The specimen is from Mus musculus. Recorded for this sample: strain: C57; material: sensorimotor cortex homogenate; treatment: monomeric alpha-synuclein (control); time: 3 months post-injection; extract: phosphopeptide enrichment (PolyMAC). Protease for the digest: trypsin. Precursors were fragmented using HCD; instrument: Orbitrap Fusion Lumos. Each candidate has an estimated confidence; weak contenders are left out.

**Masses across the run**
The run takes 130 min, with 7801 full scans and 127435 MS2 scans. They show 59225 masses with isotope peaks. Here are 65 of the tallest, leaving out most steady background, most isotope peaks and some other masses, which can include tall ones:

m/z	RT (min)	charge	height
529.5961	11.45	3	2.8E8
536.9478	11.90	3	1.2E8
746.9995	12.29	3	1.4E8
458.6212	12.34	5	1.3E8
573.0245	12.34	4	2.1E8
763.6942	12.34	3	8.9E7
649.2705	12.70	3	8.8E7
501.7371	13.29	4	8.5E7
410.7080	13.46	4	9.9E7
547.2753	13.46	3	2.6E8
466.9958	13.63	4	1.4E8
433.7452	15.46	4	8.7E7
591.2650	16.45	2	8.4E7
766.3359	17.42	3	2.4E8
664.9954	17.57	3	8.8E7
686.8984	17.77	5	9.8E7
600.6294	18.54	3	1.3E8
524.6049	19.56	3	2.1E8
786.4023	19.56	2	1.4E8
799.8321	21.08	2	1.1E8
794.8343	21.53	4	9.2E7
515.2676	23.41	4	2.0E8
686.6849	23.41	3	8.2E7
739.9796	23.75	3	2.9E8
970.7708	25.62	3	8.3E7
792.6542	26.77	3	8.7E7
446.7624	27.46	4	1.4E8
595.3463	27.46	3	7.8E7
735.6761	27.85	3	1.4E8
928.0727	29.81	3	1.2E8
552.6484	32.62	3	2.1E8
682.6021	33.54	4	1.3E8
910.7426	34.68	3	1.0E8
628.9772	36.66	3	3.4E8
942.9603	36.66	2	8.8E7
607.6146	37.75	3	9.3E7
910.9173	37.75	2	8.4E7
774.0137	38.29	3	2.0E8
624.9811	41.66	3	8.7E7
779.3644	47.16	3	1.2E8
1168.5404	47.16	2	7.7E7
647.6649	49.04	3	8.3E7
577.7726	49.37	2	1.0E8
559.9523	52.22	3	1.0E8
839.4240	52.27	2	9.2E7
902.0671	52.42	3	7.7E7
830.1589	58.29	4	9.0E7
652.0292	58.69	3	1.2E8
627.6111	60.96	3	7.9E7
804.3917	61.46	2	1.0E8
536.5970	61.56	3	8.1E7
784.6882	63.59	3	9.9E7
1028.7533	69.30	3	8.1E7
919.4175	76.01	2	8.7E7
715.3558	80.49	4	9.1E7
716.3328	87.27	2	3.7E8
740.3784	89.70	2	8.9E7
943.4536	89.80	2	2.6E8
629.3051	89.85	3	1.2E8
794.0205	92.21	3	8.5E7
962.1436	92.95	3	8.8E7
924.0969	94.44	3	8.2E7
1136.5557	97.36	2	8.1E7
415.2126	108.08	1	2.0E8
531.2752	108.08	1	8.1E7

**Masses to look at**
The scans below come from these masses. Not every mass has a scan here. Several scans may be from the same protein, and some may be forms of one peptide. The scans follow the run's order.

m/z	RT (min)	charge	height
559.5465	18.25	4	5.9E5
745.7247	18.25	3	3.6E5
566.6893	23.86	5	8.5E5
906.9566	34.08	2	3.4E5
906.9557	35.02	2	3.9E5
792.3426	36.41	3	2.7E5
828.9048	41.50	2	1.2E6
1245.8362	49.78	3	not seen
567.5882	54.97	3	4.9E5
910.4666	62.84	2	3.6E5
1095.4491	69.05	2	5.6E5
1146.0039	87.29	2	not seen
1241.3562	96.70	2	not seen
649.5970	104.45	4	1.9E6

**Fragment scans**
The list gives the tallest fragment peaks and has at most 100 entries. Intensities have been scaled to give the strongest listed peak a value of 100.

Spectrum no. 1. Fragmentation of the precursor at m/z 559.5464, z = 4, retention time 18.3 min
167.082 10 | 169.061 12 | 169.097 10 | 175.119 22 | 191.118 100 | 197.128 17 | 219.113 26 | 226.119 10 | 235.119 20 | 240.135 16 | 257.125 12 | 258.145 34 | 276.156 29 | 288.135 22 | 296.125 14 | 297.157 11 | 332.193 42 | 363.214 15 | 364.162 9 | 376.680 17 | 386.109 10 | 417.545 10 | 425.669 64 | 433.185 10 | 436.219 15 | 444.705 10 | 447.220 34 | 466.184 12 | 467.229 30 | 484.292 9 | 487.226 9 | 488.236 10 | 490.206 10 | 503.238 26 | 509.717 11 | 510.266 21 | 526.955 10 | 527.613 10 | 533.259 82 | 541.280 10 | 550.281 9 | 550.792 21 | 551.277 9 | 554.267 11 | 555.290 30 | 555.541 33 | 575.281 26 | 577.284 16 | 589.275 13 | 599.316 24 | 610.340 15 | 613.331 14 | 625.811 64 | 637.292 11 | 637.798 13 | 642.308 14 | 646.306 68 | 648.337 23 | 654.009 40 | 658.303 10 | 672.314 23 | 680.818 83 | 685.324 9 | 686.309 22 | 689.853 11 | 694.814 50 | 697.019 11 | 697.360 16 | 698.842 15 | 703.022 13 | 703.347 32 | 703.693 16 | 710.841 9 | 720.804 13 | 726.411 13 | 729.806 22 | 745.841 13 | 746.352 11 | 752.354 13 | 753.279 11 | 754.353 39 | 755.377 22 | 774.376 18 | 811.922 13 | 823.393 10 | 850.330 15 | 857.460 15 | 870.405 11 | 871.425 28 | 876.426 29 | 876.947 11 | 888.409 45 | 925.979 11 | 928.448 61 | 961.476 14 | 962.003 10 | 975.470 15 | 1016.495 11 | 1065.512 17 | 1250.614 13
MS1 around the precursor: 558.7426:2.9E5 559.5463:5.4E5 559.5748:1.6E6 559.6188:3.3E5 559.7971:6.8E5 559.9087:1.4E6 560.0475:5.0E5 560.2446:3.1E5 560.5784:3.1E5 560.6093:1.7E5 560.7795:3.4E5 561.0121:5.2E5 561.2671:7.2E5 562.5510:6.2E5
Annotated peaks: 276.156 -> y2 +EK | 888.409 -> y7 | 444.705 -> y7^2 | 1016.495 -> y8 +K | 577.284 -> y9^2 +H | 1250.614 -> y10 +P | 625.811 -> y10^2 | 417.545 -> y10^3 | 689.853 -> y11^2 +K | 755.377 -> y12^2 +M | 811.922 -> y13^2 +L | 876.426 -> y14^2 +E | 925.979 -> y15^2 +V | 961.476 -> y16^2 +A | 703.022 -> y18^3 +GQ | 484.292 -> b5 | 613.331 -> b6 +E | 726.411 -> b7 +L | 857.460 -> b8 +M | 610.340 -> b11^2 +KPH | 654.009 -> b17^3 | 697.019 -> b18^3 +E | 258.145 -> y2-H2O | 658.303 -> y5-H2O | 870.405 -> y7-H2O | 169.097 -> b2-NH3 | 297.157 -> b3-NH3 | 555.290 -> p-NH3^4 | 257.125 -> internal GQA | 363.214 -> internal KPH | 555.541 -> p-NH3^4 iso1 | 697.360 -> b18^3 iso1
Likeliest peptide: KGQAVELMKPHKPDREDEK
Est. probability: 0.99

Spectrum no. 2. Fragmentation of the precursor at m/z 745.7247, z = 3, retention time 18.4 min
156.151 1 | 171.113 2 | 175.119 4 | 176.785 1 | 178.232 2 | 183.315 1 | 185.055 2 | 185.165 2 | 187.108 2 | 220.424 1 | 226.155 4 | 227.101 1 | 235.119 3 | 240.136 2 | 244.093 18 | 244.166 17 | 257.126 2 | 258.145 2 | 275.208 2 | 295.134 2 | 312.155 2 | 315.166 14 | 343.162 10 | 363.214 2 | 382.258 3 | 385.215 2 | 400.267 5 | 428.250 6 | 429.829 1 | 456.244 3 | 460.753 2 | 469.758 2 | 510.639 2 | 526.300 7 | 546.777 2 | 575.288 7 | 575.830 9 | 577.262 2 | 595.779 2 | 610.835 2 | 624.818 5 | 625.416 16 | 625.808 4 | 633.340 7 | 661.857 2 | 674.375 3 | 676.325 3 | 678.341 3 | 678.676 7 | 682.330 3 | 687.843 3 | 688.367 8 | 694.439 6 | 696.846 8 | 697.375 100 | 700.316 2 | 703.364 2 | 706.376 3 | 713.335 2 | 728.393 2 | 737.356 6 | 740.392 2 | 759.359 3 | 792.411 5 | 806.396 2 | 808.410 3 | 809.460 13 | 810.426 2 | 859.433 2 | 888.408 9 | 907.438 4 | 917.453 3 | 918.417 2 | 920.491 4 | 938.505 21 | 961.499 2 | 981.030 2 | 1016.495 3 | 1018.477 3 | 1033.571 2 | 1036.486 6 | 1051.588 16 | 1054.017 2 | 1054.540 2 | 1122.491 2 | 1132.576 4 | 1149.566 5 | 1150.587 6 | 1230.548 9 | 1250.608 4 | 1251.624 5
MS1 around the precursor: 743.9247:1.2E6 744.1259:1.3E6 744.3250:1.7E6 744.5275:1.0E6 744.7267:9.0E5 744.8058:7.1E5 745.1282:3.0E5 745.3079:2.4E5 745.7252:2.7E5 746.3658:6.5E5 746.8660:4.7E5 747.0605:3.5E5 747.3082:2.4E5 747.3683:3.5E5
Same neutral mass as scan 1, at another charge and at about the same time. Shared peaks include that scan's y7, y8, y10 and y10^2.
Annotated peaks: 676.325 -> y5 | 888.408 -> y7 +PD | 1016.495 -> y8 +K | 1250.608 -> y10 +PH | 625.808 -> y10^2 | 961.499 -> y16^2 | 1054.017 -> y18^2 +GQ | 385.215 -> b4 | 674.375 -> b12^2 | 258.145 -> y2-H2O | 917.453 -> y15-NH3^2
Likeliest peptide: KGQAVELMKPHKPDREDEK
Est. probability: 0.90

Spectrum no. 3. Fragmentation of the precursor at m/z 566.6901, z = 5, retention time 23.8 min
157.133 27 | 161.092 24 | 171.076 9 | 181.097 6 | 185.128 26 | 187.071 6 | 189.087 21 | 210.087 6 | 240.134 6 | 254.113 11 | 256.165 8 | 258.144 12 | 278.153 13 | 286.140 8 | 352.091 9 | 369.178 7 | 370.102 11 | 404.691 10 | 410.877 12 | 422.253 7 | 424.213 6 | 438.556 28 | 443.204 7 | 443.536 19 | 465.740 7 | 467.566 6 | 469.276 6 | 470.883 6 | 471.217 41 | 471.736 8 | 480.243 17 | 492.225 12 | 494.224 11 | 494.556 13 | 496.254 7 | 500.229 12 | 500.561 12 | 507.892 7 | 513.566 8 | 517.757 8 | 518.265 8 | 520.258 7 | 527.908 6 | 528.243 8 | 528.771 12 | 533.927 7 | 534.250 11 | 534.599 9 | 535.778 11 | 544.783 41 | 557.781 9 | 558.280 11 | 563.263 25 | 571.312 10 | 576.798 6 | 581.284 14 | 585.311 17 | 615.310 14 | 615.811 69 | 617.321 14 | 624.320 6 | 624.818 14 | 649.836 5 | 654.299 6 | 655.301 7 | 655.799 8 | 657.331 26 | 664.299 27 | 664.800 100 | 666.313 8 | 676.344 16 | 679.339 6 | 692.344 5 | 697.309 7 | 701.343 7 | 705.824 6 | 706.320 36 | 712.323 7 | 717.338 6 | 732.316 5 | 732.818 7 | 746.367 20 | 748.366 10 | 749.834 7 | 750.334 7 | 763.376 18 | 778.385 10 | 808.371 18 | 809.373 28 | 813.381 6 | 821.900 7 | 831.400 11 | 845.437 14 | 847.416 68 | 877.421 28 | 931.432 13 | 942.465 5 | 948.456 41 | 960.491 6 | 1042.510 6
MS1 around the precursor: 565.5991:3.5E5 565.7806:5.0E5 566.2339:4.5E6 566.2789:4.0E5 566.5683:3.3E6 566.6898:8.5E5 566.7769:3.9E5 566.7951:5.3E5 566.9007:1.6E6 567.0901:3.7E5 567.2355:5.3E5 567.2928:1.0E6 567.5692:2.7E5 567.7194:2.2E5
Annotated peaks: nothing assigned
Likeliest peptide: no confident match

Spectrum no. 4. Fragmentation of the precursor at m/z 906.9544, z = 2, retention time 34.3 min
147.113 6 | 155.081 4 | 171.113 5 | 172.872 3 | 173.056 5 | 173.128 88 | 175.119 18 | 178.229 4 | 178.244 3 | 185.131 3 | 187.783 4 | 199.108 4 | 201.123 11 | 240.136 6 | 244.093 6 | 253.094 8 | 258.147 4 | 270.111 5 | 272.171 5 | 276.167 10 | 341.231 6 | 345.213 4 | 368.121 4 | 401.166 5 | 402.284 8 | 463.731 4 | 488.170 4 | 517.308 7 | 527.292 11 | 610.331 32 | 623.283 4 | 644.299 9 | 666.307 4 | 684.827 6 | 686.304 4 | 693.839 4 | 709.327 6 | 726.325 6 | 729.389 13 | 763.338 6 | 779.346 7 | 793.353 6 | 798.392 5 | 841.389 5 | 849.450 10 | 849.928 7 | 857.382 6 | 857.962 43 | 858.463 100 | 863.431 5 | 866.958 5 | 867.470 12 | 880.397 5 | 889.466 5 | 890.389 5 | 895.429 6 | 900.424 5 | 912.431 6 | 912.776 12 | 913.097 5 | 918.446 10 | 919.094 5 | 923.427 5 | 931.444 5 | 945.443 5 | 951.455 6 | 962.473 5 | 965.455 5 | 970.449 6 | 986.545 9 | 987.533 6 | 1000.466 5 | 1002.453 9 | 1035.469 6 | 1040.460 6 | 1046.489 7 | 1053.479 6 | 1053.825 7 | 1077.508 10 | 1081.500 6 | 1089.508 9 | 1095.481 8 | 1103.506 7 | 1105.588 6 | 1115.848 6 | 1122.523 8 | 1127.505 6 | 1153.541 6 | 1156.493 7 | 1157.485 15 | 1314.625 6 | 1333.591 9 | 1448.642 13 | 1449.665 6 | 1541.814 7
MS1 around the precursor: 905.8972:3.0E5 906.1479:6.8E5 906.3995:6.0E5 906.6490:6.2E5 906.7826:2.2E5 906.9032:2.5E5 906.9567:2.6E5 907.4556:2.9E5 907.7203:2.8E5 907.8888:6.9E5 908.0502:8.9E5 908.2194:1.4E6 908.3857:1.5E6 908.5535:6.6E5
Annotated peaks: 175.119 -> y1 +R | 402.284 -> y3 +VK | 517.308 -> y4 +D | 729.389 -> y6 +PD | 185.131 -> b2 +AL | 341.231 -> b3 +R | 610.331 -> b6 +PGD | 1105.588 -> y10-H3PO4 | 986.545 -> b10-H3PO4 | 857.962 -> p-H3PO4^2
Likeliest peptide: ALRPGDLPPS[+79.9663]PDDVKR
Est. probability: 0.90

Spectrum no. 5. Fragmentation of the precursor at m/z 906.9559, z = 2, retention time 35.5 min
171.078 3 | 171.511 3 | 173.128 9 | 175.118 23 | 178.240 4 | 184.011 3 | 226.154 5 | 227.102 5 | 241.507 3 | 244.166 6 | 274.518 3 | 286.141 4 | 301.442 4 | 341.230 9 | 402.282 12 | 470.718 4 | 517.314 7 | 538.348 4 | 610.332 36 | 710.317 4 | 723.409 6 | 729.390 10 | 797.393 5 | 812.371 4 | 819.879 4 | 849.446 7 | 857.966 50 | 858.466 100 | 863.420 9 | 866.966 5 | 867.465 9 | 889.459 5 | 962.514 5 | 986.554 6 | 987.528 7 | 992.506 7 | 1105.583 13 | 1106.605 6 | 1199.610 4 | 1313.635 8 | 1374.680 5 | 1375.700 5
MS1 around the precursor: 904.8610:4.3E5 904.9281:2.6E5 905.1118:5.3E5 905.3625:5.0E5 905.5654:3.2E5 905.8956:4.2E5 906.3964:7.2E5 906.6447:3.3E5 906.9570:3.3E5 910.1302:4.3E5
The same precursor as scan 4. Recurring here: scan 4's b3, b6, y1, y3, y4 and y6.
Annotated peaks: 175.118 -> y1 +R | 402.282 -> y3 +VK | 517.314 -> y4 +D | 729.390 -> y6 +PD | 341.230 -> b3 +ALR | 610.332 -> b6 +PGD | 723.409 -> b7 +L | 992.506 -> y9-H3PO4 | 986.554 -> b10-H3PO4 | 1313.635 -> b13-H3PO4 | 857.966 -> p-H3PO4^2 | 286.141 -> internal GDL | 858.466 -> p-H3PO4^2 iso1
Likeliest peptide: ALRPGDLPPS[+79.9663]PDDVKR
Est. probability: 0.90

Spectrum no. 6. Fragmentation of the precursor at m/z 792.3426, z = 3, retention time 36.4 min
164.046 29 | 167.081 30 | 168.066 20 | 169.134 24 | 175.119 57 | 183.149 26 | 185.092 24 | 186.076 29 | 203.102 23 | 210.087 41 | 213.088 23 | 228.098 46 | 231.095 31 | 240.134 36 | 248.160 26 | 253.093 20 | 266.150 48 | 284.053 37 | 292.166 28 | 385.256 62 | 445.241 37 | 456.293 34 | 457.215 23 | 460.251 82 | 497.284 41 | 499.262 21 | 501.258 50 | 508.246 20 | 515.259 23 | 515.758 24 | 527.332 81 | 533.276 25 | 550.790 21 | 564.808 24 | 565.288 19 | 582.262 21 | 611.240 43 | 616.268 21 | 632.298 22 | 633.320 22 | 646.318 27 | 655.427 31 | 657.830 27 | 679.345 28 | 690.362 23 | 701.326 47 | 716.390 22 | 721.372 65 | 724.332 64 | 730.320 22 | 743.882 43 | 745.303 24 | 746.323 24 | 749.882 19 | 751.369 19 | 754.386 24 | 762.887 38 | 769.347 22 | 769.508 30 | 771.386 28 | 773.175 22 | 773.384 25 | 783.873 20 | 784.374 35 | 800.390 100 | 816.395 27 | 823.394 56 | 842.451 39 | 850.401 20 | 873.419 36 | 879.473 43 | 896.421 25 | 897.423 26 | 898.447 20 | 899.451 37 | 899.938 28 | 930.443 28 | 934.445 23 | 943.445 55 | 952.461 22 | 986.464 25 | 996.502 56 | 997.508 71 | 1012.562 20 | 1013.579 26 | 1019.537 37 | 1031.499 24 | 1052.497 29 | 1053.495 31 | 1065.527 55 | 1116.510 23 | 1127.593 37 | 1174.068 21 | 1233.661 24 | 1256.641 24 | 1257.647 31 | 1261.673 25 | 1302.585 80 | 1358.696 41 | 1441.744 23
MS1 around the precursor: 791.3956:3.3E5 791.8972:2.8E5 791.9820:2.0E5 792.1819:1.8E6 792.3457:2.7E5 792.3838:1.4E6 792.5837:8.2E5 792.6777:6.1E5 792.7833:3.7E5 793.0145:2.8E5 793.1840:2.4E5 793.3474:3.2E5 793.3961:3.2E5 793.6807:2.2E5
Annotated peaks: 175.119 -> y1 +R | 385.256 -> y3 +PL | 456.293 -> y4 +A | 527.332 -> y5 +A | 655.427 -> y6 +K | 1012.562 -> y9 +EDL | 1127.593 -> y10 +D | 1256.641 -> y11 +E | 679.345 -> y12^2 +T | 1441.744 -> y13-NH3 | 721.372 -> y13-NH3^2 | 771.386 -> y14-H3PO4^2 | 228.098 -> b3-H2O | 1257.647 -> y11 iso1
Likeliest peptide: GSTESC[+57.0215]NT[+79.9663]TTEDEDLKAAPLR
Est. probability: 0.40
Alternative assignments: GSTESC[+57.0215]NTT[+79.9663]TEDEDLKAAPLR (0.20); GSTES[+79.9663]C[+57.0215]NTTTEDEDLKAAPLR (0.15); GS[+79.9663]TESC[+57.0215]NTTTEDEDLKAAPLR (0.10)

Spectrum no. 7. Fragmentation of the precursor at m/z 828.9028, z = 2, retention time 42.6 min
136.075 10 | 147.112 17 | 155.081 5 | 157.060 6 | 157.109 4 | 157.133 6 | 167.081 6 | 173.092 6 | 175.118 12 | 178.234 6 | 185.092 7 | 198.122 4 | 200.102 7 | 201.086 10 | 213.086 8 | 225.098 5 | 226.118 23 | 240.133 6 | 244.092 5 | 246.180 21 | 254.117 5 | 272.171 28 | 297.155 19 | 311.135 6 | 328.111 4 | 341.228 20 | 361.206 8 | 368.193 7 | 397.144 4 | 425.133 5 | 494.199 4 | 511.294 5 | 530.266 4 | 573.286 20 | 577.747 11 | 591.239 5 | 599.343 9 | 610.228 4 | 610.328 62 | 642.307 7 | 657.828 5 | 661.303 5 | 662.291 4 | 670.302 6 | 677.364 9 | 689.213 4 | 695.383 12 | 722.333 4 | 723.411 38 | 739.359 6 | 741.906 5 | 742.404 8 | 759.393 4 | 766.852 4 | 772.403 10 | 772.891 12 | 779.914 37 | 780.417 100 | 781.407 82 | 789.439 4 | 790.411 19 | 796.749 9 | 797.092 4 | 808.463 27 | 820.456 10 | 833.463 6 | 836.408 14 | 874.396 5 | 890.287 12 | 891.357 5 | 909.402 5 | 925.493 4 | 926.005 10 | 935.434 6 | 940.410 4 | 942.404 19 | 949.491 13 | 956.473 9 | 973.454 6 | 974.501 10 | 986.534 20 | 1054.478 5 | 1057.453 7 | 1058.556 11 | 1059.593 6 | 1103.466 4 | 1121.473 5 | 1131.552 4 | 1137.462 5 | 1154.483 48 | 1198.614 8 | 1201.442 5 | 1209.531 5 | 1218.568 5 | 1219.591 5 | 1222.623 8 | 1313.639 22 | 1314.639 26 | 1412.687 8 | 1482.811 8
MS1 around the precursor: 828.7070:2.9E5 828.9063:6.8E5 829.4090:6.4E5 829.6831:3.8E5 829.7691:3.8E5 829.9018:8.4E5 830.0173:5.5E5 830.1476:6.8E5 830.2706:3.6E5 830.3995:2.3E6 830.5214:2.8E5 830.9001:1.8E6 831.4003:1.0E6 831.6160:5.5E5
Relative to scan 4, this peptide measures about 156.10 Da lighter. Shared peaks include scan 4's b3 and b6. Moved by the same mass: that scan's y3 to 246.180 (y2 here), y4 to 361.206 (y3 here), y6 to 573.286 (y5 here).
Annotated peaks: 147.112 -> y1 +K | 246.180 -> y2 +V | 361.206 -> y3 +D | 573.286 -> y5 +PD | 341.228 -> b3 +ALR | 610.328 -> b6 +PGD | 723.411 -> b7 +L | 642.307 -> y6-H3PO4 | 739.359 -> y7-H3PO4 | 836.408 -> y8-H3PO4 | 949.491 -> y9-H3PO4 | 986.534 -> b10-H3PO4 | 1198.614 -> b12-H3PO4 | 1313.639 -> b13-H3PO4 | 157.133 -> a2 | 779.914 -> p-H3PO4^2 | 328.111 -> internal PDD | 689.213 -> internal PPS[+79.9663]PDD | 1314.639 -> b13-H3PO4 iso1
Likeliest peptide: ALRPGDLPPS[+79.9663]PDDVK
Est. probability: 0.99

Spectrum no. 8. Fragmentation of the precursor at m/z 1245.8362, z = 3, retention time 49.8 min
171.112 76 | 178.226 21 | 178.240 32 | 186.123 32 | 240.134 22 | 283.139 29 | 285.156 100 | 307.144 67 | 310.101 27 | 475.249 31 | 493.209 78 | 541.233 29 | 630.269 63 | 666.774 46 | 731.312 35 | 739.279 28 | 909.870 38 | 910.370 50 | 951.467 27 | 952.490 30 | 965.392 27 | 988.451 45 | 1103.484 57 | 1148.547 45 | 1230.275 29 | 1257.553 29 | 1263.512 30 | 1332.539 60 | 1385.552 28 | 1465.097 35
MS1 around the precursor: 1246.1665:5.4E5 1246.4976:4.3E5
Annotated peaks: 307.144 -> y2 +C[+57.0215]K | 493.209 -> y4 +GE | 630.269 -> y5 +H | 731.312 -> y6 +T | 988.451 -> y8 +KE | 1103.484 -> y9 +D | 1332.539 -> y12 +GGD | 666.774 -> y12^2 | 909.870 -> y17^2 | 171.112 -> b2 +AV | 285.156 -> b3 +N | 965.392 -> y18-NH3^2 | 910.370 -> y17^2 iso1
Likeliest peptide: AVNVS[+79.9663]EESEWTENSFQGGQEDGGDDKETHGEC[+57.0215]K
Est. probability: 0.35
Alternative assignments: AVNVSEES[+79.9663]EWTENSFQGGQEDGGDDKETHGEC[+57.0215]K (0.20); AVNVSEESEWTENS[+79.9663]FQGGQEDGGDDKETHGEC[+57.0215]K (0.20); AVNVSEESEWT[+79.9663]ENSFQGGQEDGGDDKETHGEC[+57.0215]K (0.10)

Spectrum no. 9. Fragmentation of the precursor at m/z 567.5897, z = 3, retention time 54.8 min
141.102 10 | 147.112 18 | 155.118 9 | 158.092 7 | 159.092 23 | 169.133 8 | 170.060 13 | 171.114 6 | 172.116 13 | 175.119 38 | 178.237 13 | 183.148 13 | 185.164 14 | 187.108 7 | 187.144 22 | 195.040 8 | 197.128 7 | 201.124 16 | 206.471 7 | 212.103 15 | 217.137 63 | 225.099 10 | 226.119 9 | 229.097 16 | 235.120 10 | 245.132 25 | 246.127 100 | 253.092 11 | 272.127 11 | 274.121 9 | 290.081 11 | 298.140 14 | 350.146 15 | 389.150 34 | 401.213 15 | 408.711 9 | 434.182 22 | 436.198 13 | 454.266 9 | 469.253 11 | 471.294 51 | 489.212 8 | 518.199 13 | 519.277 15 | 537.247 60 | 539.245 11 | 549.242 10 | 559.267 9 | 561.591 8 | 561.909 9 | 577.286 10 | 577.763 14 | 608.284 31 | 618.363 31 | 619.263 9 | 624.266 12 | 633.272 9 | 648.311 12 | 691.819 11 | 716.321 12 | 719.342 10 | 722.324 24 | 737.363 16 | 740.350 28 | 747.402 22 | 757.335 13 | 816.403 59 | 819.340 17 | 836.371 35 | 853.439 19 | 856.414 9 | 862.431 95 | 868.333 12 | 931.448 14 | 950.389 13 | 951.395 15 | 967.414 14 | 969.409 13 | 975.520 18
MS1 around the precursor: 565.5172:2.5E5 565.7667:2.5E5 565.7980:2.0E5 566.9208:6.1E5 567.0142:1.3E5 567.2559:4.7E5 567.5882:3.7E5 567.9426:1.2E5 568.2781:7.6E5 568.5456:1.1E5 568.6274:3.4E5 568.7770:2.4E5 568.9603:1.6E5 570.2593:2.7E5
Annotated peaks: 175.119 -> y1 +R | 519.277 -> y4 +ALC[+57.0215] | 648.311 -> y5 +E | 719.342 -> y6 +A | 816.403 -> y7 +P | 408.711 -> y7^2 | 931.448 -> y8 +D | 722.324 -> y12^2 | 389.150 -> b3 +QEM | 633.272 -> b5 +FP | 158.092 -> y1-NH3 | 518.199 -> b4-H2O | 868.333 -> b7-NH3 | 434.182 -> b7-H2O^2 | 561.591 -> p-H2O^3 | 561.909 -> p-NH3^3 | 272.127 -> internal AEA | 298.140 -> internal PAE | 350.146 -> internal PHD
Likeliest peptide: QEMFPHDPAEALC[+57.0215]R
Est. probability: 0.99
Further peaks fit a co-eluting peptide: MIVEC[+57.0215]VMNNATC[+57.0215]TR, 3+, precursor 566.92. Ions: 245.132 -> b2 | 436.198 -> y3 | 537.247 -> y4 | 608.284 -> y5 | 836.371 -> y7 | 967.414 -> y8

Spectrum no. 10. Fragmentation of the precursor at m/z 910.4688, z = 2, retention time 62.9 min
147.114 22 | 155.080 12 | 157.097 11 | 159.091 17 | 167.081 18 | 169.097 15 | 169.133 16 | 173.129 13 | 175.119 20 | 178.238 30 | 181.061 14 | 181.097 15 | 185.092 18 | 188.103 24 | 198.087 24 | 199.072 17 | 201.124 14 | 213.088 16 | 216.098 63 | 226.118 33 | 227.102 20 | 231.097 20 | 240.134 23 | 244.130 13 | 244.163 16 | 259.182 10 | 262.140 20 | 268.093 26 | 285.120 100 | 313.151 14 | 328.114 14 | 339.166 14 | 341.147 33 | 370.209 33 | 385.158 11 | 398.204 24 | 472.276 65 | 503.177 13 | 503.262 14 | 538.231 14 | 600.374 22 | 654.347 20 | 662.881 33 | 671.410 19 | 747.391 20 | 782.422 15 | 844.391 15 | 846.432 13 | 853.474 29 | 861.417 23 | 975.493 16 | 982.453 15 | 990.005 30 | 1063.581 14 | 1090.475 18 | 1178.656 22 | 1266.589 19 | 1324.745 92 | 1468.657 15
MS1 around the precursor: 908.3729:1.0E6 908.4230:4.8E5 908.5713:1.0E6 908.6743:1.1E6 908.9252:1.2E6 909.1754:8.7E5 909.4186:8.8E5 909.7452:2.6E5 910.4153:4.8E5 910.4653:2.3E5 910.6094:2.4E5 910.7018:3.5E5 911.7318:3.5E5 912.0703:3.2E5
Annotated peaks: 147.114 -> y1 +K | 262.140 -> y2 +D | 472.276 -> y4 +PI | 600.374 -> y5 +K | 671.410 -> y6 +A | 1324.745 -> y13 | 662.881 -> y13^2 | 216.098 -> b2 +SQ | 244.130 -> y2-H2O | 198.087 -> b2-H2O | 199.072 -> b2-NH3 | 285.120 -> b3-H3PO4 | 398.204 -> b4-H3PO4 | 188.103 -> a2 | 226.118 -> internal PGA | 341.147 -> internal PGAD
Likeliest peptide: SQS[+79.9663]LPGADSLLAKPIDK
Est. probability: 0.95

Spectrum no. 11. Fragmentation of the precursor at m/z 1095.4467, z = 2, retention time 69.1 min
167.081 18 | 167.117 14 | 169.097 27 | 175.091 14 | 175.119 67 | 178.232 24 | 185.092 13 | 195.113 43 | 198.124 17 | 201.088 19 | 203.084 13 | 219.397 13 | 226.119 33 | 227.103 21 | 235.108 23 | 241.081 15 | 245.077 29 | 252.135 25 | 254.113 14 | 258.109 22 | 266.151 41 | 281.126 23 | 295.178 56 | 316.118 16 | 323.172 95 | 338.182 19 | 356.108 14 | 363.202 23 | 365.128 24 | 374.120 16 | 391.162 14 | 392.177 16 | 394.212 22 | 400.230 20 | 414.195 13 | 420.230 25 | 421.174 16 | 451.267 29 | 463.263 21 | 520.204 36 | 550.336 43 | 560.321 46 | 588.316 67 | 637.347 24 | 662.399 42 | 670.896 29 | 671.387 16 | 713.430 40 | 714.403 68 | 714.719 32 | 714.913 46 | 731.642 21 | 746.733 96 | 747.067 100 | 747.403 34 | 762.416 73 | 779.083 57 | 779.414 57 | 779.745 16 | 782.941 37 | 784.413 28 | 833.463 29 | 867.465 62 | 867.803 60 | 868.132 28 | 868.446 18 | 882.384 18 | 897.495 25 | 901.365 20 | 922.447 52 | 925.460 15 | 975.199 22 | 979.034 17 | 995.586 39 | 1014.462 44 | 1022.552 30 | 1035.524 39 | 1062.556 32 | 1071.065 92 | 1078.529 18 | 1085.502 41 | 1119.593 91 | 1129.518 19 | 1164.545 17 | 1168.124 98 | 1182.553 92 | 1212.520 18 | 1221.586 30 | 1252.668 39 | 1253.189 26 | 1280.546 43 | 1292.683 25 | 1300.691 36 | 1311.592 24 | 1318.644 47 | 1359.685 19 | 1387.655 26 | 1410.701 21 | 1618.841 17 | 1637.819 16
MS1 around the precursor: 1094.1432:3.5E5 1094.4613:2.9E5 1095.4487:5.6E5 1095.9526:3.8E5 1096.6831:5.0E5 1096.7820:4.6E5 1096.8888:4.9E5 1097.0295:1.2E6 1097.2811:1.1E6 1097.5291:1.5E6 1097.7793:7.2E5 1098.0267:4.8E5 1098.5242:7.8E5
Annotated peaks: 175.119 -> y1 +R | 338.182 -> y2 +Y | 451.267 -> y3 +L | 550.336 -> y4 +V | 762.416 -> y6 +PD | 922.447 -> y7 +C[+57.0215] | 1035.524 -> y8 +L | 1221.586 -> y10 +GE | 1318.644 -> y11 +P | 203.084 -> b2 +MA | 1387.655 -> y12-H3PO4 | 175.091 -> a2
Likeliest peptide: MAEDEES[+79.9663]PGELC[+57.0215]PDVLYR
Est. probability: 0.90

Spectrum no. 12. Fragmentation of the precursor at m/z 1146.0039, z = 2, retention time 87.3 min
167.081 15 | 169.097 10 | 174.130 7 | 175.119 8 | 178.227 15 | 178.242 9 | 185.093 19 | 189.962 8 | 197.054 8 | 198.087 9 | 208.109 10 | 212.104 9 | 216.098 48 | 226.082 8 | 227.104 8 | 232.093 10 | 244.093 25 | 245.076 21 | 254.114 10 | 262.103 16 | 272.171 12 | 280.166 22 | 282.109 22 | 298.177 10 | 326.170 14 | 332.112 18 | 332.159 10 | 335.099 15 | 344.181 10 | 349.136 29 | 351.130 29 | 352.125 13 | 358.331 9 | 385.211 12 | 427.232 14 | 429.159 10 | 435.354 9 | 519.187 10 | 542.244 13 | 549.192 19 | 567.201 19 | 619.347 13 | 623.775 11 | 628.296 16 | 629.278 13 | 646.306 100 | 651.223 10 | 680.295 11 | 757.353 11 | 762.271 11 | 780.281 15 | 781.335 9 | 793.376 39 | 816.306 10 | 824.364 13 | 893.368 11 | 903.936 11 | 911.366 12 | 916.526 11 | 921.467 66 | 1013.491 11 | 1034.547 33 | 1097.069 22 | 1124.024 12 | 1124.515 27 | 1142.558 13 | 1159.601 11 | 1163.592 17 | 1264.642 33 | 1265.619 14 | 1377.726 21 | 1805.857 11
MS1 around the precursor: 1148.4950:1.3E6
Annotated peaks: 262.103 -> y2 +QD | 349.136 -> y3 +S | 646.306 -> y6 +PSI | 793.376 -> y7 +F | 921.467 -> y8 +K | 1034.547 -> y9 +L | 1163.592 -> y10 +E | 1264.642 -> y11 +T | 1377.726 -> y12 +I | 232.093 -> b3 +SGS | 244.093 -> y2-H2O | 245.076 -> y2-NH3 | 332.112 -> y3-NH3 | 628.296 -> y6-H2O | 629.278 -> y6-NH3 | 816.306 -> b9-H3PO4 | 280.166 -> internal PSI-H2O | 298.177 -> internal PSI | 326.170 -> internal EIT-H2O | 332.159 -> internal FPS | 344.181 -> internal EIT | 385.211 -> internal PSIS | 429.159 -> internal PDSE | 542.244 -> internal PDSEI
Likeliest peptide: SGSSS[+79.9663]PDSEITELKFPSISQD
Est. probability: 0.70
Alternative assignments: SGSS[+79.9663]SPDSEITELKFPSISQD (0.20)

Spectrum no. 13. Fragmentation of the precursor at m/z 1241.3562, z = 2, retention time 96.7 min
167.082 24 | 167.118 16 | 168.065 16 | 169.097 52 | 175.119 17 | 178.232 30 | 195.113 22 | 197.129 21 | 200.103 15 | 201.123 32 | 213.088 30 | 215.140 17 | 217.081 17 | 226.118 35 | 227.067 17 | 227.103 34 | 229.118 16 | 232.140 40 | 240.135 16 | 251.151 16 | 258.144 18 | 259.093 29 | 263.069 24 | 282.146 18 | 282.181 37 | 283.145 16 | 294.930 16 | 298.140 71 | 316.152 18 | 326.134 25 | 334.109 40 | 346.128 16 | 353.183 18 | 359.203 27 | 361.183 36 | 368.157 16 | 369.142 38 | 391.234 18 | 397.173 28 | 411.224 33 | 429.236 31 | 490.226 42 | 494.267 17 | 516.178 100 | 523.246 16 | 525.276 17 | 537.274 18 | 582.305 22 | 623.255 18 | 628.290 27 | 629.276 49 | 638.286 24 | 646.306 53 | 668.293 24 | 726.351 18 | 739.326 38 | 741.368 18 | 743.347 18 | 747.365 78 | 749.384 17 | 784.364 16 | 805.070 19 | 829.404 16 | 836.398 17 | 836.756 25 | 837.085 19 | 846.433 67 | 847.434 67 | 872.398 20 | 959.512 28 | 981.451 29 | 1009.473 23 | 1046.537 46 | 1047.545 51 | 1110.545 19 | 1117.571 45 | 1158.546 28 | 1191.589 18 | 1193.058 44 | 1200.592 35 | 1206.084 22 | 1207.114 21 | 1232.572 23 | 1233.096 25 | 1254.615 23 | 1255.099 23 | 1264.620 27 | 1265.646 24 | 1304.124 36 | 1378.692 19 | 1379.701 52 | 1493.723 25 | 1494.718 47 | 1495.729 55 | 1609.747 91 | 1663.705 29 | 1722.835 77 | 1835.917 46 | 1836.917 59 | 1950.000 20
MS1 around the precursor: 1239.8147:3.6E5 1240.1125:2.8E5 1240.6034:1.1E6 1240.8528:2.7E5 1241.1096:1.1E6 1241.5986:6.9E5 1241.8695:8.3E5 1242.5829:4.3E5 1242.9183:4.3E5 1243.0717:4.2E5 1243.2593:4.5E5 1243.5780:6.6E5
Annotated peaks: nothing assigned
Likeliest peptide: unknown
Several fragments fit a peptide of similar m/z: QAADM[+15.9949]ILLDDNFASIVTGVEEGR, 2+, precursor 1240.61. Ions: 175.119 -> y1 | 200.103 -> b2 | 232.140 -> y2 | 361.183 -> y3 | 490.226 -> y4 | 747.365 -> y7 | 846.433 -> y8 | 959.512 -> y9 | 1378.692 -> y13 | 1493.723 -> y14

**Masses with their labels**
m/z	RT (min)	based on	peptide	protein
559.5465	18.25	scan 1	KGQAVELMKPHKPDREDEK	Ppm1e
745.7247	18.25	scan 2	KGQAVELMKPHKPDREDEK	Ppm1e
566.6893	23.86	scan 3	unlabelled	-
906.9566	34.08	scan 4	ALRPGDLPPS[+79.9663]PDDVKR	Trim3
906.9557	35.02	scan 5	ALRPGDLPPS[+79.9663]PDDVKR	Trim3
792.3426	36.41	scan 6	GSTESC[+57.0215]NT[+79.9663]TTEDEDLKAAPLR (site uncertain)	Camk2g
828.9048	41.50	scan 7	ALRPGDLPPS[+79.9663]PDDVK	Trim3
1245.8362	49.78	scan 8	AVNVS[+79.9663]EESEWTENSFQGGQEDGGDDKETHGEC[+57.0215]K (site uncertain)	Ppm1e
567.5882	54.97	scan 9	QEMFPHDPAEALC[+57.0215]R	Ppm1e
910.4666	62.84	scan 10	SQS[+79.9663]LPGADSLLAKPIDK	Trrap
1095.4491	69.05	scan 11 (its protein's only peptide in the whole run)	MAEDEES[+79.9663]PGELC[+57.0215]PDVLYR	Msto1 (rests on one peptide)
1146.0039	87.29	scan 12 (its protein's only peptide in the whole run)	SGSSS[+79.9663]PDSEITELKFPSISQD (site uncertain)	Ctps1 (rests on one peptide)
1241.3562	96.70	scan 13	unlabelled	-
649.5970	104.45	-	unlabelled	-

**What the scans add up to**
- Scans 1, 2, 8 and 9: 3 peptides of Protein phosphatase 1E (Ppm1e, Q80TL0). These scans cover residues 292-305, 354-372 and 491-523 of its 749 residues.
- Scans 4, 5 and 7: 2 peptides of Tripartite motif-containing protein 3 (Trim3, Q9R1R2). These scans cover residues 418-433 of its 744 residues.